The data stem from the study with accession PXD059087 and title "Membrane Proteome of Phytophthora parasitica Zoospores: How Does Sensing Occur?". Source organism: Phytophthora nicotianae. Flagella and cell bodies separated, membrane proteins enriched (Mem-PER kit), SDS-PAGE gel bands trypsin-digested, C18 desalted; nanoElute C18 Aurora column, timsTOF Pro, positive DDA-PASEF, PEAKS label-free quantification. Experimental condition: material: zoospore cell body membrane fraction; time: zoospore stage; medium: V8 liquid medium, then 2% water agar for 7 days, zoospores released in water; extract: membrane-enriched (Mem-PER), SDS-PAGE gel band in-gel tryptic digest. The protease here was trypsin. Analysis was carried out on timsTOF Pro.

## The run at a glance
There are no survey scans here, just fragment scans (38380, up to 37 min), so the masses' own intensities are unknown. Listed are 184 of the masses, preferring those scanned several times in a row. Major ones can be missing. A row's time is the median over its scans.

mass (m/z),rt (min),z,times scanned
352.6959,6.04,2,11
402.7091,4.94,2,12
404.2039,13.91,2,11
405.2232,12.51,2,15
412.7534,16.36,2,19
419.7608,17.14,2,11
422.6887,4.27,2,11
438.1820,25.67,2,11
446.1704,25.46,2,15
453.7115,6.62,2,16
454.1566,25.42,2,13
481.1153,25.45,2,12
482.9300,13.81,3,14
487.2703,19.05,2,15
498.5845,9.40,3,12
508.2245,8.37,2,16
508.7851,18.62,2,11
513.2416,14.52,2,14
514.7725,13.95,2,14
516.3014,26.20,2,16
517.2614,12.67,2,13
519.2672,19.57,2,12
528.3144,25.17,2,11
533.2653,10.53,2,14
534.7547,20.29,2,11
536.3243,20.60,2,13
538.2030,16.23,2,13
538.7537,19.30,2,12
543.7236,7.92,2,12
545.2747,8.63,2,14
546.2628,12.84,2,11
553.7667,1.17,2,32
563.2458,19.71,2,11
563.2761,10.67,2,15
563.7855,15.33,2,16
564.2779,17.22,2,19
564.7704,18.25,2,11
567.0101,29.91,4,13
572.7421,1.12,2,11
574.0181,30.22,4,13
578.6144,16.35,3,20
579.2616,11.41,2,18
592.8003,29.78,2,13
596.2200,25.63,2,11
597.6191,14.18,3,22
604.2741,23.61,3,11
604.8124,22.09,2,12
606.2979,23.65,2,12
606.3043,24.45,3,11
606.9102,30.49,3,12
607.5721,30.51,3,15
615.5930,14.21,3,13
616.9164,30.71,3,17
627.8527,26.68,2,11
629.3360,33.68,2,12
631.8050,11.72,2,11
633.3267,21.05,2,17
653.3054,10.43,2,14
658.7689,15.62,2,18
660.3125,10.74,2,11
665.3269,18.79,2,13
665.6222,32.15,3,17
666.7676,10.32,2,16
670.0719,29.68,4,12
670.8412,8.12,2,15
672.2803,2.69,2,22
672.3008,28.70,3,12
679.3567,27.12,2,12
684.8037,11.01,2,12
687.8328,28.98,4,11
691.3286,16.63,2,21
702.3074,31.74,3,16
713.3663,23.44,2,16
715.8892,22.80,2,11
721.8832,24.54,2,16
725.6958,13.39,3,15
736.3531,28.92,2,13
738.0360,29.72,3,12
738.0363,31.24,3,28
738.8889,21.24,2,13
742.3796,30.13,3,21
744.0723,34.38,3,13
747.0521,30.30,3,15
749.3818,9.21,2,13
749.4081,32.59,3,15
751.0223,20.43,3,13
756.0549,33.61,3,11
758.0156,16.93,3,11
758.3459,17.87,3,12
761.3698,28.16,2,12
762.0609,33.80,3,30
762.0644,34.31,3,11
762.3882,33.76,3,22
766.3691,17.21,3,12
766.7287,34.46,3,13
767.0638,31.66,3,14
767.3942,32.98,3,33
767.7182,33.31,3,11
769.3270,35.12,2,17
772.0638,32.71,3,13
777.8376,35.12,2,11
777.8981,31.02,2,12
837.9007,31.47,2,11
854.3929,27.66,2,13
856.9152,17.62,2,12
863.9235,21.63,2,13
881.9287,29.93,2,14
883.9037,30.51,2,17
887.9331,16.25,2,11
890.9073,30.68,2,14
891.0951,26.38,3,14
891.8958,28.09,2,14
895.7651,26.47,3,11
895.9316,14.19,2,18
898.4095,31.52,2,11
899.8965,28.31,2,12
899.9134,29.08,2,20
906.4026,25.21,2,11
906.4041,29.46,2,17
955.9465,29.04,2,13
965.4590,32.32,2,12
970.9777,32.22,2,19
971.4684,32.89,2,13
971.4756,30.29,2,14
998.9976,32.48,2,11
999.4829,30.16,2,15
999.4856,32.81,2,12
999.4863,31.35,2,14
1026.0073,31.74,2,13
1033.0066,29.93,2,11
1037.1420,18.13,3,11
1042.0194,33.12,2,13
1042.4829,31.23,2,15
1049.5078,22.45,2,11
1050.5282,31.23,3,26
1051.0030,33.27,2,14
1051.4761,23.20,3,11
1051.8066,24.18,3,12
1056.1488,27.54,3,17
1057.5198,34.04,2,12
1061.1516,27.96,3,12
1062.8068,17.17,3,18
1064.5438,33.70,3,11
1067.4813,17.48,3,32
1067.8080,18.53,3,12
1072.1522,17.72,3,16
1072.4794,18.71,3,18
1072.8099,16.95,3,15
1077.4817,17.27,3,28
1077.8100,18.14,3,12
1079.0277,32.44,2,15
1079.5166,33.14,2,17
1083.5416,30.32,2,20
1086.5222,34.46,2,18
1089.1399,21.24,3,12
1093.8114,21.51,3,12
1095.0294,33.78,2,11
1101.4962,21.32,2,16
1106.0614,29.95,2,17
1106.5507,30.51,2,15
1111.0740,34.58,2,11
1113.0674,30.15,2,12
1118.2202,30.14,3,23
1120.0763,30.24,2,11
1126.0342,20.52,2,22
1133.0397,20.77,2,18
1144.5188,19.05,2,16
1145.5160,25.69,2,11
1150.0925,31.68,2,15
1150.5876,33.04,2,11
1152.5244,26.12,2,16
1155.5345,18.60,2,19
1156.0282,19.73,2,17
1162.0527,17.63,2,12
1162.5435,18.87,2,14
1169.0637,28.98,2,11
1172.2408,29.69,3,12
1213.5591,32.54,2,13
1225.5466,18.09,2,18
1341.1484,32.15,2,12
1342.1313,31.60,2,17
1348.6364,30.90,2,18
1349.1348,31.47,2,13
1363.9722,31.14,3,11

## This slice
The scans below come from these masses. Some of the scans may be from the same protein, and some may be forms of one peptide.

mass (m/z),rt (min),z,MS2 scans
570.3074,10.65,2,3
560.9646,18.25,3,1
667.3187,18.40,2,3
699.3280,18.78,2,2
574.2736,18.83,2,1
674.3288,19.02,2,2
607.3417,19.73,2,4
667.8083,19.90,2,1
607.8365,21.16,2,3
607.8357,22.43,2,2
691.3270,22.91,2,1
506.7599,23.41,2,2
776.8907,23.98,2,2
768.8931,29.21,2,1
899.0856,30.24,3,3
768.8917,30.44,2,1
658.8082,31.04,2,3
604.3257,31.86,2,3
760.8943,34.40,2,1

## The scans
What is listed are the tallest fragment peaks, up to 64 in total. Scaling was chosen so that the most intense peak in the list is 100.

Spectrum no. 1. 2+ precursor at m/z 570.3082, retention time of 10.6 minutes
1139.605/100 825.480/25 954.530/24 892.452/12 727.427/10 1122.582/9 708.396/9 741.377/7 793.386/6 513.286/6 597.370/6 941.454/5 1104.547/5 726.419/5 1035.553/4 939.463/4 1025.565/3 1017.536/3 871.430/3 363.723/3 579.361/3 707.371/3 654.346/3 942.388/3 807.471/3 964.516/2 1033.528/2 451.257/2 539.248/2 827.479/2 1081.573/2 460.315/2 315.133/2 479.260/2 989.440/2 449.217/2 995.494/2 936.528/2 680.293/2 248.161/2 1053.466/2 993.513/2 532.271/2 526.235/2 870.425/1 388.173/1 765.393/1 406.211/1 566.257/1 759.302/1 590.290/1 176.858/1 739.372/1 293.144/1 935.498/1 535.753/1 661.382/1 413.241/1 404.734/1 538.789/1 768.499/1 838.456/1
Interpretation: NAEVEHLVTK (99%)
Protein: Cation-transporting P-type ATPase N-terminal domain-containing protein (L916_05273, W2JFA5)
Fragment matches:
m/z 1139.605: precursor
m/z 825.480: y7
m/z 954.530: y8
m/z 892.452: b8
m/z 708.396: y6-H2O
m/z 793.386: b7
m/z 513.286: y9²⁺
m/z 597.370: y5
m/z 726.419: y6
m/z 1025.565: y9
m/z 579.361: y5-H2O
m/z 807.471: y7-H2O
m/z 460.315: y4
m/z 315.133: b3
m/z 479.260: internal VEHL
m/z 936.528: y8-H2O
m/z 680.293: b6
m/z 248.161: y2
m/z 993.513: b9
m/z 765.393: a7
m/z 413.241: y7²⁺
m/z 404.734: y7-NH3²⁺

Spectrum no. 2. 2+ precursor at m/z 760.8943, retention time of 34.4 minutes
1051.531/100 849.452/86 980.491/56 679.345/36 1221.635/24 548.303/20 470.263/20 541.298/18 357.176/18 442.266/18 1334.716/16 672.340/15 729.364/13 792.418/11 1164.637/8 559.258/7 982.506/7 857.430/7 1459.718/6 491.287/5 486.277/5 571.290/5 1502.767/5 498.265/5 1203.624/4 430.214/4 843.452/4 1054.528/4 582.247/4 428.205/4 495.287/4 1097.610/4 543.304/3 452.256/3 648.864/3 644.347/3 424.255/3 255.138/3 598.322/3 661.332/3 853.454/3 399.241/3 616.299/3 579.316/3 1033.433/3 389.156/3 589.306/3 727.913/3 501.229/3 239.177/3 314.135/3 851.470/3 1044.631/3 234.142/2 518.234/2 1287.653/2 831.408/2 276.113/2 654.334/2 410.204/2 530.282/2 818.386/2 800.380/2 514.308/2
Interpretation: ADIGIAMGIMGSAVSK (99%)
Protein: Cation-transporting P-type ATPase N-terminal domain-containing protein (L916_05273, W2JFA5)
Fragment matches:
m/z 1051.531: y11
m/z 849.452: y9
m/z 980.491: y10
m/z 679.345: y7
m/z 1221.635: y13
m/z 548.303: y6
m/z 470.263: b5
m/z 541.298: b6
m/z 357.176: b4
m/z 442.266: a5
m/z 1334.716: y14
m/z 672.340: b7
m/z 729.364: b8
m/z 792.418: y8
m/z 491.287: y5
m/z 1203.624: y13-H2O
m/z 452.256: b5-H2O
m/z 644.347: a7
m/z 661.332: y7-H2O
m/z 234.142: y2
m/z 1287.653: b14
m/z 654.334: b7-H2O

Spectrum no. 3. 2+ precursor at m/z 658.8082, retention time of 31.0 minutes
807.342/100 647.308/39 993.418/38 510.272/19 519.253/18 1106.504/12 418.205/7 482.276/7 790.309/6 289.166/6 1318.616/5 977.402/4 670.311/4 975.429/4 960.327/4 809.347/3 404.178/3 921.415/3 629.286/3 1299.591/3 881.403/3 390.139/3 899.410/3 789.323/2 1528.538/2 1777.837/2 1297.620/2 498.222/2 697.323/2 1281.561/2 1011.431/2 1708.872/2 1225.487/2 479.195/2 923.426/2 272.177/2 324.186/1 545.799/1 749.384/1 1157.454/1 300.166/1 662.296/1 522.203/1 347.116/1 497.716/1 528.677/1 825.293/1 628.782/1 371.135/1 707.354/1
Interpretation: (-17.03)-QVLWC(+57.02)QTEGGR (99%)
Protein: Cation-transporting P-type ATPase N-terminal domain-containing protein (L916_05273, W2JFA5)
Fragment matches:
m/z 807.342: y7
m/z 647.308: y6
m/z 993.418: y8
m/z 510.272: b4
m/z 519.253: y5
m/z 1106.504: y9
m/z 418.205: y4
m/z 482.276: a4
m/z 790.309: y7-NH3
m/z 289.166: y3
m/z 670.311: b5
m/z 975.429: y8-H2O
m/z 404.178: y7²⁺
m/z 881.403: b7-H2O
m/z 899.410: b7
m/z 789.323: y7-H2O
m/z 1011.431: b8-NH3
m/z 324.186: b3
m/z 347.116: internal WC(+57.02)

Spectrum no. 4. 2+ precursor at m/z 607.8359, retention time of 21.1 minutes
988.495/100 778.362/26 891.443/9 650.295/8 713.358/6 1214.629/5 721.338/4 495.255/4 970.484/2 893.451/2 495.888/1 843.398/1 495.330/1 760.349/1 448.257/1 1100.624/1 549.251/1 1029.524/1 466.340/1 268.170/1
Interpretation: LIPLGATTGN(+0.98)EK (90%)
Protein: Cation-transporting P-type ATPase N-terminal domain-containing protein (L916_05273, W2JFA5)
Fragment matches:
m/z 988.495: y10
m/z 778.362: y8
m/z 891.443: y9
m/z 650.295: y6
m/z 721.338: y7
m/z 970.484: y10-H2O
m/z 760.349: y8-H2O
m/z 549.251: y5

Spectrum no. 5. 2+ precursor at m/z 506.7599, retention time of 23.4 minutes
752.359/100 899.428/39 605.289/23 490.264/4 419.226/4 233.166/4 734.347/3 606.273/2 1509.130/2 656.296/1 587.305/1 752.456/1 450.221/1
Interpretation: IFFDATGGGK (99%)
Protein: Cation-transporting P-type ATPase N-terminal domain-containing protein (L916_05273, W2JFA5)
Fragment matches:
m/z 752.359: b7
m/z 899.428: y9
m/z 605.289: y7
m/z 490.264: y6
m/z 419.226: y5
m/z 233.166: a2
m/z 734.347: b7-H2O
m/z 450.221: y9²⁺

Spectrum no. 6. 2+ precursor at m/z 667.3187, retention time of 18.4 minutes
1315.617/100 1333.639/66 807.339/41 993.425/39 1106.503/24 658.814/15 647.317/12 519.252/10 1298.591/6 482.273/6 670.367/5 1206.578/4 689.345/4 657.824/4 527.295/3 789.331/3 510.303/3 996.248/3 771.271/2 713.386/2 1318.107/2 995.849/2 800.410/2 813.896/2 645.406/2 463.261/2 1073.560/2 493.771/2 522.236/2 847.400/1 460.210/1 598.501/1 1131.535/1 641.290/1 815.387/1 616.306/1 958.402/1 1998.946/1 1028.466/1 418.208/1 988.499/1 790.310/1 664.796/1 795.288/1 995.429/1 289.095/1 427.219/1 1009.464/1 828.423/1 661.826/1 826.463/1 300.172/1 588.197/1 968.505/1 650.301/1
Compared with scan 3, this peptide measures about 17.02 Da heavier. The peaks in common include that scan's y4, y5, y6, y7, y8 and y9. Shifted by that mass: scan 3's b4 to 527.295.
Interpretation: QVLWC(+57.02)QTEGGR (99%)
Protein: Cation-transporting P-type ATPase N-terminal domain-containing protein (L916_05273, W2JFA5)
Fragment matches:
m/z 1333.639: precursor
m/z 807.339: y7
m/z 993.425: y8
m/z 1106.503: y9
m/z 658.814: precursor-NH3²⁺
m/z 647.317: y6
m/z 519.252: y5
m/z 527.295: b4
m/z 789.331: y7-H2O
m/z 815.387: b6
m/z 1028.466: b8-NH3
m/z 418.208: y4
m/z 790.310: y7-NH3

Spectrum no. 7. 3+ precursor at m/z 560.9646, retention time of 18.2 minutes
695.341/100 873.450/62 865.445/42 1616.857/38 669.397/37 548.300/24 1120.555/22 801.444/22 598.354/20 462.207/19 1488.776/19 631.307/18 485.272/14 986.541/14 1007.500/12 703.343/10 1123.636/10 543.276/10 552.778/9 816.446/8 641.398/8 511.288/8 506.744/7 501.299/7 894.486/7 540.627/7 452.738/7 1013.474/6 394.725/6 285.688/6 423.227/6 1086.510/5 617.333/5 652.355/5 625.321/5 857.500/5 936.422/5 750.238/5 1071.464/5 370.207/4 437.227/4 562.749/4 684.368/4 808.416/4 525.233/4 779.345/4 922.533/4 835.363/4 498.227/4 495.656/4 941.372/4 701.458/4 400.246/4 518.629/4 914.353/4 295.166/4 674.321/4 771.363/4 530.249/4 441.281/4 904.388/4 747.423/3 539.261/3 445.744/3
Interpretation: KADIGIAM(+15.99)GIM(+15.99)GSAVSK (90%)
Protein: Cation-transporting P-type ATPase N-terminal domain-containing protein (L916_05273, W2JFA5)
Fragment matches:
m/z 695.341: y7
m/z 873.450: b9
m/z 865.445: y9
m/z 669.397: b7
m/z 548.300: y6
m/z 801.444: y9-CH4SO
m/z 598.354: b6
m/z 1488.776: y16-CH4SO
m/z 485.272: b5
m/z 986.541: b10
m/z 641.398: a7
m/z 506.744: y10²⁺
m/z 652.355: b7-NH3
m/z 437.227: b9²⁺
m/z 808.416: y8
m/z 922.533: b10-CH4SO
m/z 498.227: y10-NH3²⁺

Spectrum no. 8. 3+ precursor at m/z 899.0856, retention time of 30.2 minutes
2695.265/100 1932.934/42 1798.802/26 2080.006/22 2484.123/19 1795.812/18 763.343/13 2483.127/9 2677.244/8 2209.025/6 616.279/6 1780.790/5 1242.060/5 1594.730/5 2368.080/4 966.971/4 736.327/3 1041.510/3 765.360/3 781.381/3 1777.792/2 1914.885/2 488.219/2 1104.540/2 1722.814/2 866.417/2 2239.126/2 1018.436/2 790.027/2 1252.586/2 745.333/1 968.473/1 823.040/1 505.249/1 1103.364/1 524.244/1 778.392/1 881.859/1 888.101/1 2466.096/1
Interpretation: VIDC(+57.02)QFPLQNLDTEASKPDGYER (90%)
Protein: Cation-transporting P-type ATPase N-terminal domain-containing protein (L916_05273, W2JFA5)
Fragment matches:
m/z 2695.265: precursor
m/z 1932.934: y17
m/z 2080.006: y18
m/z 2484.123: y21 M+1
m/z 763.343: b6
m/z 2483.127: y21
m/z 616.279: b5
m/z 1242.060: y21²⁺
m/z 1594.730: y14
m/z 2368.080: y20
m/z 966.971: y17²⁺
m/z 736.327: y6
m/z 488.219: b4
m/z 1104.540: y19²⁺
m/z 1722.814: y15
m/z 1252.586: y11
m/z 745.333: b6-H2O
m/z 524.244: y4
m/z 2466.096: y21-NH3

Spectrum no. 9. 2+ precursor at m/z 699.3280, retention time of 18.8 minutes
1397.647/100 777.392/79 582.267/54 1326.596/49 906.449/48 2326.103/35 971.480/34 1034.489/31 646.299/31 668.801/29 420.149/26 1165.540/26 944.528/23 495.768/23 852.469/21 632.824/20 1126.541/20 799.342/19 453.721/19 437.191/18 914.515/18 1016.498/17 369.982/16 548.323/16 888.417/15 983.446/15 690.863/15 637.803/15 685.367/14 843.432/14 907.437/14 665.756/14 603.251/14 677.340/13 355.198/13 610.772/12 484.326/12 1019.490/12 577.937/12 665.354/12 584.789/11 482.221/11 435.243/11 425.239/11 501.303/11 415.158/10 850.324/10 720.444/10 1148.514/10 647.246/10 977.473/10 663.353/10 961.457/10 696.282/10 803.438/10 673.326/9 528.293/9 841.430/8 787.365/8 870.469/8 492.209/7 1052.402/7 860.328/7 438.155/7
Interpretation: AYEGAENDIM(+15.99)LR (99%)
Protein: Cation-transporting P-type ATPase N-terminal domain-containing protein (L916_05273, W2JFA5)
Fragment matches:
m/z 777.392: y6
m/z 582.267: y10²⁺
m/z 1326.596: y11
m/z 906.449: y7
m/z 1034.489: y9
m/z 453.721: y7²⁺
m/z 1016.498: y9-H2O
m/z 548.323: y4
m/z 888.417: y7-H2O
m/z 603.251: b6-H2O
m/z 484.326: y4-CH4SO
m/z 435.243: y3
m/z 850.324: b8
m/z 977.473: y8
m/z 663.353: y5
m/z 492.209: b5

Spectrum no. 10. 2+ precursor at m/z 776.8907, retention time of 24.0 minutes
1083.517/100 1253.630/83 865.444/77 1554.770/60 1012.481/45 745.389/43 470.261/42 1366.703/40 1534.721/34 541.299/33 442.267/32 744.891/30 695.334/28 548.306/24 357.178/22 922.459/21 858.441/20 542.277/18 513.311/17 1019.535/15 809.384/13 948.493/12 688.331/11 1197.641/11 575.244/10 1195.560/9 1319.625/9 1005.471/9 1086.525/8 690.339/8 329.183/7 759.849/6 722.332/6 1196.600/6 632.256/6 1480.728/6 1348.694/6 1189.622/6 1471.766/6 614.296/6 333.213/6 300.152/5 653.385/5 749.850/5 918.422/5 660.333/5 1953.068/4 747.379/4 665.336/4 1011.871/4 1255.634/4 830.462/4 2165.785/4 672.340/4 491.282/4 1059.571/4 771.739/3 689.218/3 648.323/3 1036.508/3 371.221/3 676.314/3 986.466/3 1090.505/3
Relative to scan 2, this peptide measures about 31.99 Da heavier. Shared peaks include that scan's b4, b5, b6, y5 and y6. Moved by the same mass: scan 2's b14 to 1319.625, y10 to 1012.481, y11 to 1083.517, y13 to 1253.630, y14 to 1366.703.
Interpretation: ADIGIAM(+15.99)GIM(+15.99)GSAVSK (99%)
Protein: Cation-transporting P-type ATPase N-terminal domain-containing protein (L916_05273, W2JFA5)
Fragment matches:
m/z 1083.517: y11
m/z 1253.630: y13
m/z 865.444: y9
m/z 1012.481: y10
m/z 745.389: precursor-CH4SO²⁺ M+1
m/z 470.261: b5
m/z 1366.703: y14
m/z 541.299: b6
m/z 442.267: a5
m/z 744.891: precursor-CH4SO²⁺
m/z 695.334: y7
m/z 548.306: y6
m/z 357.178: b4
m/z 858.441: b9
m/z 688.331: b7
m/z 1319.625: b14
m/z 1005.471: b10
m/z 329.183: a4
m/z 1196.600: y12
m/z 1348.694: y14-H2O
m/z 1189.622: y13-CH4SO
m/z 333.213: y3
m/z 300.152: b3
m/z 1255.634: b14-CH4SO
m/z 491.282: y5

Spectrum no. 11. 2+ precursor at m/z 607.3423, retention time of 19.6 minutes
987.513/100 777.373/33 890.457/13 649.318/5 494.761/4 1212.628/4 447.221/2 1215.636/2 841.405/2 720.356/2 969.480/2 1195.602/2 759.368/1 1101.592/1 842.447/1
Compared with scan 4, the neutral mass is about 0.99 Da lighter. Shifted by that mass: scan 4's y6 to 649.318, y7 to 720.356, y8 to 777.373, y9 to 890.457, y10 to 987.513.
Interpretation: LIPLGATTGNEK (99%)
Protein: Cation-transporting P-type ATPase N-terminal domain-containing protein (L916_05273, W2JFA5)
Fragment matches:
m/z 987.513: y10
m/z 777.373: y8
m/z 890.457: y9
m/z 649.318: y6
m/z 447.221: y4
m/z 720.356: y7
m/z 759.368: y8-H2O

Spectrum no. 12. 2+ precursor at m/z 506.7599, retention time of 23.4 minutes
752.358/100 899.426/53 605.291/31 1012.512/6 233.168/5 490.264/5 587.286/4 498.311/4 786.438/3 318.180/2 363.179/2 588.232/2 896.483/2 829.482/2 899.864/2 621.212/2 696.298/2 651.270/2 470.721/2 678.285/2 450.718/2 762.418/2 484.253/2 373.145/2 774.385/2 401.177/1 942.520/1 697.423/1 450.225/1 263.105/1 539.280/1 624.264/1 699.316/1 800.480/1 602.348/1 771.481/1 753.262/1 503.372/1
Same precursor as scan 5 and at about the same time. Shared peaks include that scan's b7, y6, y7, y9 and y9²⁺.
Interpretation: IFFDATGGGK (99%)
Protein: Cation-transporting P-type ATPase N-terminal domain-containing protein (L916_05273, W2JFA5)
Fragment matches:
m/z 752.358: b7
m/z 899.426: y9
m/z 605.291: y7
m/z 1012.512: precursor
m/z 233.168: a2
m/z 490.264: y6
m/z 587.286: y7-H2O
m/z 318.180: y4
m/z 450.225: y9²⁺
m/z 263.105: internal FD

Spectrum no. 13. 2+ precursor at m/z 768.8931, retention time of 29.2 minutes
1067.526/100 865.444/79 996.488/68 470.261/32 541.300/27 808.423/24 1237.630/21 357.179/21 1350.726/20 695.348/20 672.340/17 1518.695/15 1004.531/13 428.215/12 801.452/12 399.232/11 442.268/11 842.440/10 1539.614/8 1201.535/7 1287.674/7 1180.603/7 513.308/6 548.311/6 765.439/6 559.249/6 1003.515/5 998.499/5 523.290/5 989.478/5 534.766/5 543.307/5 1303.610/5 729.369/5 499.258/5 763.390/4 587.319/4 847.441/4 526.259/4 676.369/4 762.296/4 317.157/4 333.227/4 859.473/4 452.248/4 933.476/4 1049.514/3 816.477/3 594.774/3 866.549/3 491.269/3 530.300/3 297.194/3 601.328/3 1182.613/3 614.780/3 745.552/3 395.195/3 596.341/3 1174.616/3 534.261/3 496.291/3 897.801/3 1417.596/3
Compared with scan 10, the neutral mass is about 16.00 Da lighter. The peaks in common include that scan's b4, b5, b6, y6, y7 and y9. Shifted by that mass: that scan's b7 to 672.340, b9 to 842.440, b10 to 989.478, y10 to 996.488, y11 to 1067.526.
Interpretation: ADIGIAMGIM(+15.99)GSAVSK (99%)
Protein: Cation-transporting P-type ATPase N-terminal domain-containing protein (L916_05273, W2JFA5)
Fragment matches:
m/z 1067.526: y11
m/z 865.444: y9
m/z 996.488: y10
m/z 470.261: b5
m/z 541.300: b6
m/z 808.423: y8
m/z 1237.630: y13
m/z 357.179: b4
m/z 1350.726: y14
m/z 695.348: y7
m/z 672.340: b7
m/z 801.452: y9-CH4SO
m/z 442.268: a5
m/z 842.440: b9
m/z 1180.603: y12
m/z 513.308: a6
m/z 548.311: y6
m/z 523.290: b6-H2O
m/z 989.478: b10
m/z 729.369: b8
m/z 847.441: y9-H2O
m/z 452.248: b5-H2O
m/z 1049.514: y11-H2O
m/z 530.300: y6-H2O
m/z 534.261: y11²⁺

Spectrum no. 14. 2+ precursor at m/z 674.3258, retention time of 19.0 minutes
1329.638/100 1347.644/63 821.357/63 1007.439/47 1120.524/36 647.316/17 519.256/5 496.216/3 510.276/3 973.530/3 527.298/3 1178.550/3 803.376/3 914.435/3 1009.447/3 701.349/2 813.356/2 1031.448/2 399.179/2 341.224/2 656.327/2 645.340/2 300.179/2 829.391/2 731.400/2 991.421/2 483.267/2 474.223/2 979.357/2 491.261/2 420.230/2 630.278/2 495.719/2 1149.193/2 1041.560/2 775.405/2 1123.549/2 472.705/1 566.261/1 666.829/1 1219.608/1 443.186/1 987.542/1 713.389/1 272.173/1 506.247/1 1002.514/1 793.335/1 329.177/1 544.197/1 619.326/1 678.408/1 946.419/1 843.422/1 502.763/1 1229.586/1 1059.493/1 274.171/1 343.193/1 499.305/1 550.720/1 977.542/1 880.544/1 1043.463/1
Compared with scan 6, the neutral mass is about 14.01 Da heavier. The peaks in common include that scan's b4, y5 and y6. Shifted by that mass: that scan's b6 to 829.391, y7 to 821.357, y8 to 1007.439, y9 to 1120.524.
Interpretation: QVLWC(+71.04)QTEGGR (90%)
Protein: Cation-transporting P-type ATPase N-terminal domain-containing protein (L916_05273, W2JFA5)
Fragment matches:
m/z 1347.644: precursor
m/z 821.357: y7
m/z 1007.439: y8
m/z 1120.524: y9
m/z 647.316: y6
m/z 519.256: y5
m/z 510.276: b4-NH3
m/z 527.298: b4
m/z 701.349: b5
m/z 341.224: b3
m/z 829.391: b6
m/z 630.278: y6-NH3
m/z 1219.608: y10
m/z 1059.493: b8
m/z 499.305: a4

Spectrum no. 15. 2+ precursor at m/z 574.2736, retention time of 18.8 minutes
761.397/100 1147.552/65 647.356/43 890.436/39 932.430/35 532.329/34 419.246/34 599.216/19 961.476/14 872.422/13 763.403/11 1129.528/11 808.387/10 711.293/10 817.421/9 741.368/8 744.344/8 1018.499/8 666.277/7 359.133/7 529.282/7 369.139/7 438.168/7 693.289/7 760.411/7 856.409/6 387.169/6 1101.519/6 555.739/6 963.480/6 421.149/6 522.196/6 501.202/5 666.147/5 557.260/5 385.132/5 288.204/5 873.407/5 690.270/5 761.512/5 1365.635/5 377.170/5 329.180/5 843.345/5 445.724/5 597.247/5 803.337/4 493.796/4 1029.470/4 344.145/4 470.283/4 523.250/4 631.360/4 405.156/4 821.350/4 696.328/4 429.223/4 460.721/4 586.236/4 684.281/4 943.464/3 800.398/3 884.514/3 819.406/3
Interpretation: EGAENDIMLR (99%)
Protein: Cation-transporting P-type ATPase N-terminal domain-containing protein (L916_05273, W2JFA5)
Fragment matches:
m/z 761.397: y6
m/z 647.356: y5
m/z 890.436: y7
m/z 532.329: y4
m/z 419.246: y3
m/z 961.476: y8
m/z 872.422: y7-H2O
m/z 711.293: b7-H2O
m/z 1018.499: y9
m/z 369.139: b4-H2O
m/z 501.202: b5
m/z 288.204: y2
m/z 873.407: y7-NH3
m/z 445.724: y7²⁺
m/z 943.464: y8-H2O

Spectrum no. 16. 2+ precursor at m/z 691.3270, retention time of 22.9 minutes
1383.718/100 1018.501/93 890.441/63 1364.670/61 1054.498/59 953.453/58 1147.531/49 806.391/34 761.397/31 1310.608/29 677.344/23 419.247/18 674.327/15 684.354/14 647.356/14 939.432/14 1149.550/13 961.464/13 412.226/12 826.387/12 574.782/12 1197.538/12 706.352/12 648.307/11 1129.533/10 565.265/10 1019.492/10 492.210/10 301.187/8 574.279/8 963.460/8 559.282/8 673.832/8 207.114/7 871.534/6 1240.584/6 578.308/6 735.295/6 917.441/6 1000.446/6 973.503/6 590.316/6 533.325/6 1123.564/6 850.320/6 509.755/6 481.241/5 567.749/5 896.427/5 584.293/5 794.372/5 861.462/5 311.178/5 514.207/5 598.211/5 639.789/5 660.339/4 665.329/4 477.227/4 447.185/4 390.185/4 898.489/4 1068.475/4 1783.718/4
Against scan 9, the neutral mass is about 16.00 Da lighter. Recurring here: scan 9's b5 and b8. Shifted by that mass: that scan's y3 to 419.247, y5 to 647.356, y6 to 761.397, y7 to 890.441, y8 to 961.464.
Interpretation: AYEGAENDIMLR (99%)
Protein: Cation-transporting P-type ATPase N-terminal domain-containing protein (L916_05273, W2JFA5)
Fragment matches:
m/z 1018.501: y9
m/z 890.441: y7
m/z 1147.531: y10
m/z 761.397: y6
m/z 1310.608: y11
m/z 419.247: y3
m/z 647.356: y5
m/z 961.464: y8
m/z 1129.533: y10-H2O
m/z 565.265: y10-H2O²⁺
m/z 492.210: b5
m/z 574.279: y10²⁺
m/z 207.114: a2
m/z 735.295: b7
m/z 850.320: b8
m/z 509.755: y9²⁺
m/z 481.241: y8²⁺

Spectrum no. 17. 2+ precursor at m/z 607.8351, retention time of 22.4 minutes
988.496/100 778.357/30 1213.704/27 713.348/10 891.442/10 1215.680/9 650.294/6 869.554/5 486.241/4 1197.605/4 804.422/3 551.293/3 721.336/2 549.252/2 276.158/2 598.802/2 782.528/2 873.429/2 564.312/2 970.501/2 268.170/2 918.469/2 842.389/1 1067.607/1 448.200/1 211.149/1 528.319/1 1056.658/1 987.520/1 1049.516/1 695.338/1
The same precursor as scan 4. Shared peaks include scan 4's y5, y6, y7, y8, y9 and y10.
Interpretation: LIPLGATTGN(+0.98)EK (95%)
Protein: Cation-transporting P-type ATPase N-terminal domain-containing protein (L916_05273, W2JFA5)
Fragment matches:
m/z 988.496: y10
m/z 778.357: y8
m/z 891.442: y9
m/z 650.294: y6
m/z 486.241: y10-NH3²⁺
m/z 551.293: y11²⁺
m/z 721.336: y7
m/z 549.252: y5
m/z 276.158: y2
m/z 873.429: y9-H2O
m/z 448.200: y4

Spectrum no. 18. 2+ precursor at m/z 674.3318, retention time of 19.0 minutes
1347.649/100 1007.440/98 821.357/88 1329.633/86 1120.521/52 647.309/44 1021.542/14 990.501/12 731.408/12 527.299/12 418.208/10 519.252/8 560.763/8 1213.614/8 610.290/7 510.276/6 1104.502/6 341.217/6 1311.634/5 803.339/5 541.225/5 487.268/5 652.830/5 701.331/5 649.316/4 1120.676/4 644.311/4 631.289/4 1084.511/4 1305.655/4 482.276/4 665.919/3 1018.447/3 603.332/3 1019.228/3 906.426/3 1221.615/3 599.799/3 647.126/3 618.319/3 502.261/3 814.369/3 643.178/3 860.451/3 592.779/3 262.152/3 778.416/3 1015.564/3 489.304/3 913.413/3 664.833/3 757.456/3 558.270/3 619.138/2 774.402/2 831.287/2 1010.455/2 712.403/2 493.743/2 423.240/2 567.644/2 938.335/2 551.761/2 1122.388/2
Same precursor as scan 14 and at about the same time. Shared peaks include scan 14's b3, b4, y5, y6, y7, y8 and y9.
Interpretation: QVLWC(+71.04)QTEGGR (90%)
Protein: Cation-transporting P-type ATPase N-terminal domain-containing protein (L916_05273, W2JFA5)
Fragment matches:
m/z 1347.649: precursor
m/z 1007.440: y8
m/z 821.357: y7
m/z 1120.521: y9
m/z 647.309: y6
m/z 527.299: b4
m/z 418.208: y4
m/z 519.252: y5
m/z 560.763: y9²⁺
m/z 610.290: y10²⁺
m/z 510.276: b4-NH3
m/z 341.217: b3
m/z 803.339: y7-H2O
m/z 701.331: b5
m/z 913.413: b7-NH3
m/z 551.761: y9-H2O²⁺

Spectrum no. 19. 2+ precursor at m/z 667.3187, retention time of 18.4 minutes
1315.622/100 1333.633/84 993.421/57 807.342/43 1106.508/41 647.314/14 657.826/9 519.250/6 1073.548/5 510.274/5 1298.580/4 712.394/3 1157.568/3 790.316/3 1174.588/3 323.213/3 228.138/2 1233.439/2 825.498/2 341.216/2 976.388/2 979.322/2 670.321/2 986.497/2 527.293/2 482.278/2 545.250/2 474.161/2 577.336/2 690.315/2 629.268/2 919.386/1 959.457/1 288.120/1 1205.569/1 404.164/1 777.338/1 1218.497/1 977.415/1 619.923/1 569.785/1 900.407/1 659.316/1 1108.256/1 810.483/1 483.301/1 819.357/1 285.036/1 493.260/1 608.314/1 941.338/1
Same precursor as scan 6 and at about the same time. Shared peaks include that scan's b4, y5, y6, y7, y8 and y9.
Interpretation: QVLWC(+57.02)QTEGGR (99%)
Protein: Cation-transporting P-type ATPase N-terminal domain-containing protein (L916_05273, W2JFA5)
Fragment matches:
m/z 1333.633: precursor
m/z 993.421: y8
m/z 807.342: y7
m/z 1106.508: y9
m/z 647.314: y6
m/z 519.250: y5
m/z 510.274: b4-NH3
m/z 790.316: y7-NH3
m/z 323.213: b3-H2O
m/z 228.138: b2
m/z 341.216: b3
m/z 976.388: y8-NH3
m/z 527.293: b4
m/z 545.250: y9-NH3²⁺
m/z 288.120: internal TEG
m/z 1205.569: y10

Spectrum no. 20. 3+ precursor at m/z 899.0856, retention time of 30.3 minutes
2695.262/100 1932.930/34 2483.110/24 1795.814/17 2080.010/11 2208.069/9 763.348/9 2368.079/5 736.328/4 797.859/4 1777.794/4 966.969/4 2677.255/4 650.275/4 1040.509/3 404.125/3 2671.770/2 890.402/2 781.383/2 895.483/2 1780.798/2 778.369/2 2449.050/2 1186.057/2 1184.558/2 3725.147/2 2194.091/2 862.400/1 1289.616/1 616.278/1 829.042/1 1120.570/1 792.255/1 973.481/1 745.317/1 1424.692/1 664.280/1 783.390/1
The same precursor as scan 8 and at about the same time. Shared peaks include scan 8's b5, b6, y6, y17, y17²⁺, y18, y20 and y21.
Interpretation: VIDC(+57.02)QFPLQNLDTEASKPDGYER (90%)
Protein: Cation-transporting P-type ATPase N-terminal domain-containing protein (L916_05273, W2JFA5)
Fragment matches:
m/z 2695.262: precursor
m/z 1932.930: y17
m/z 2483.110: y21
m/z 2080.010: y18
m/z 2208.069: y19
m/z 763.348: b6
m/z 2368.079: y20
m/z 736.328: y6
m/z 797.859: y14²⁺
m/z 966.969: y17²⁺
m/z 1040.509: y18²⁺
m/z 404.125: internal DC(+57.02)Q
m/z 1184.558: y20²⁺
m/z 1289.616: y22-H2O²⁺
m/z 616.278: b5
m/z 973.481: b8

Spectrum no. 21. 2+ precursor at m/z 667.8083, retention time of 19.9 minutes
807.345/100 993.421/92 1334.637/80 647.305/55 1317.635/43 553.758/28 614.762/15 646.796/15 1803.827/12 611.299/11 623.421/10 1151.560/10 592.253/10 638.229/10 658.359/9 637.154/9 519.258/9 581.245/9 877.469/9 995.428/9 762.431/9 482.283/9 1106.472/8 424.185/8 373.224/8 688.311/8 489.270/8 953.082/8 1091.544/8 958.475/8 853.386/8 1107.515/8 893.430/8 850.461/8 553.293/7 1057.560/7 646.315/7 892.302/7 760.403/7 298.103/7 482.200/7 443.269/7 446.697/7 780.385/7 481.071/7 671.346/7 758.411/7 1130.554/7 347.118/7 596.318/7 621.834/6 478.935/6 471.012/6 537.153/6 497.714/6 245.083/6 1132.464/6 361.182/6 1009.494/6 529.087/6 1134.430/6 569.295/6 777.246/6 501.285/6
Compared with scan 6, the neutral mass is about 0.98 Da heavier. The peaks in common include that scan's y5, y6, y7 and y8.
Interpretation: Q(+0.98)VLWC(+57.02)QTEGGR (95%)
Protein: Cation-transporting P-type ATPase N-terminal domain-containing protein (L916_05273, W2JFA5)
Fragment matches:
m/z 807.345: y7
m/z 993.421: y8
m/z 647.305: y6
m/z 553.758: y9²⁺
m/z 519.258: y5
m/z 688.311: b5

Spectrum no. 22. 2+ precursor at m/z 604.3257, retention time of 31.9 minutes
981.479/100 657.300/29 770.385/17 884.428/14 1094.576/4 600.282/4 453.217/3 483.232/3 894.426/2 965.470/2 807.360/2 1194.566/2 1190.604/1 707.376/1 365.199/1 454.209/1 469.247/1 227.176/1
Interpretation: ILPNLGFYDR (99%)
Protein: Cation-transporting P-type ATPase N-terminal domain-containing protein (L916_05273, W2JFA5)
Fragment matches:
m/z 981.479: y8
m/z 657.300: y5
m/z 770.385: y6
m/z 884.428: y7
m/z 1094.576: y9
m/z 600.282: y4
m/z 227.176: b2

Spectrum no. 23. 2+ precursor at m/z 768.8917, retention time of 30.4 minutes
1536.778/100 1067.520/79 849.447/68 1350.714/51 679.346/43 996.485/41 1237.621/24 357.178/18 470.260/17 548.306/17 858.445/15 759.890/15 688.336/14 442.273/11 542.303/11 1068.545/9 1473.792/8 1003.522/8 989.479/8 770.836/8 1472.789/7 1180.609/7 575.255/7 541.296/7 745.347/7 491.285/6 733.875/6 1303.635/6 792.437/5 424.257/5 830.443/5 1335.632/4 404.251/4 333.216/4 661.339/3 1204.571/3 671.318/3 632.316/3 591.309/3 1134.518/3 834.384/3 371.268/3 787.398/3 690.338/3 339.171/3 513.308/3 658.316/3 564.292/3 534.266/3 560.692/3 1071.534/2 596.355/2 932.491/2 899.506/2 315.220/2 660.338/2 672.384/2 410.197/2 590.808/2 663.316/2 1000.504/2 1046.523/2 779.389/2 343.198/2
Same precursor as scan 13. A modification may sit on another residue here, which would move the fragments between the two sites. The peaks in common include that scan's b10, y6, y10, y11, y11²⁺, y12, y13 and y14.
Interpretation: ADIGIAM(+15.99)GIMGSAVSK (99%)
Protein: Cation-transporting P-type ATPase N-terminal domain-containing protein (L916_05273, W2JFA5)
Fragment matches:
m/z 1536.778: precursor
m/z 1067.520: y11
m/z 849.447: y9
m/z 1350.714: y14
m/z 679.346: y7
m/z 996.485: y10
m/z 1237.621: y13
m/z 357.178: b4
m/z 470.260: b5
m/z 548.306: y6
m/z 858.445: b9
m/z 759.890: precursor-H2O²⁺
m/z 688.336: b7
m/z 1003.522: y11-CH4SO
m/z 989.479: b10
m/z 1180.609: y12
m/z 541.296: b6
m/z 745.347: b8
m/z 491.285: y5
m/z 1303.635: b14
m/z 792.437: y8
m/z 830.443: a9
m/z 404.251: y4
m/z 333.216: y3
m/z 661.339: y7-H2O
m/z 1204.571: b13
m/z 339.171: b4-H2O
m/z 513.308: a6
m/z 534.266: y11²⁺
m/z 932.491: y10-CH4SO
m/z 660.338: a7
m/z 590.808: y12²⁺

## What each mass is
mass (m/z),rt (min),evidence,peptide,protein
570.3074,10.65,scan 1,NAEVEHLVTK,Cation-transporting P-type ATPase N-terminal domain-containing protein (W2JFA5)
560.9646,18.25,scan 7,KADIGIAM(+15.99)GIM(+15.99)GSAVSK,Cation-transporting P-type ATPase N-terminal domain-containing protein (W2JFA5)
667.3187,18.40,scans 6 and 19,QVLWC(+57.02)QTEGGR,Cation-transporting P-type ATPase N-terminal domain-containing protein (W2JFA5)
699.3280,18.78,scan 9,AYEGAENDIM(+15.99)LR,Cation-transporting P-type ATPase N-terminal domain-containing protein (W2JFA5)
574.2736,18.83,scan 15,EGAENDIMLR,Cation-transporting P-type ATPase N-terminal domain-containing protein (W2JFA5)
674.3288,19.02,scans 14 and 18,QVLWC(+71.04)QTEGGR,Cation-transporting P-type ATPase N-terminal domain-containing protein (W2JFA5)
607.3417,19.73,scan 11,LIPLGATTGNEK,Cation-transporting P-type ATPase N-terminal domain-containing protein (W2JFA5)
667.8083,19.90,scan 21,Q(+0.98)VLWC(+57.02)QTEGGR,Cation-transporting P-type ATPase N-terminal domain-containing protein (W2JFA5)
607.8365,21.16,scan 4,LIPLGATTGN(+0.98)EK,Cation-transporting P-type ATPase N-terminal domain-containing protein (W2JFA5)
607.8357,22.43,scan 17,LIPLGATTGN(+0.98)EK,Cation-transporting P-type ATPase N-terminal domain-containing protein (W2JFA5)
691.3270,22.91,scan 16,AYEGAENDIMLR,Cation-transporting P-type ATPase N-terminal domain-containing protein (W2JFA5)
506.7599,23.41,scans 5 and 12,IFFDATGGGK,Cation-transporting P-type ATPase N-terminal domain-containing protein (W2JFA5)
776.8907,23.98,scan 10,ADIGIAM(+15.99)GIM(+15.99)GSAVSK,Cation-transporting P-type ATPase N-terminal domain-containing protein (W2JFA5)
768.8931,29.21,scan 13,ADIGIAMGIM(+15.99)GSAVSK,Cation-transporting P-type ATPase N-terminal domain-containing protein (W2JFA5)
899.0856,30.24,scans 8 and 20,VIDC(+57.02)QFPLQNLDTEASKPDGYER,Cation-transporting P-type ATPase N-terminal domain-containing protein (W2JFA5)
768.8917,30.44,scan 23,ADIGIAM(+15.99)GIMGSAVSK,Cation-transporting P-type ATPase N-terminal domain-containing protein (W2JFA5)
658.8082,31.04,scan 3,(-17.03)-QVLWC(+57.02)QTEGGR,Cation-transporting P-type ATPase N-terminal domain-containing protein (W2JFA5)
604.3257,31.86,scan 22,ILPNLGFYDR,Cation-transporting P-type ATPase N-terminal domain-containing protein (W2JFA5)
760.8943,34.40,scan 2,ADIGIAMGIMGSAVSK,Cation-transporting P-type ATPase N-terminal domain-containing protein (W2JFA5)

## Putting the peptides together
- Scans 1, 2, 3, 4, 5, 6, 7, 8, 9, 10, 11, 12, 13, 14, 15, 16, 17, 18, 19, 20, 21, 22 and 23: 10 peptides of Cation-transporting P-type ATPase N-terminal domain-containing protein (L916_05273, W2JFA5). These scans cover residues 782-798, 878-889, 893-902, 937-946, 950-960, 974-985 and 1009-1041 of its 1343 residues.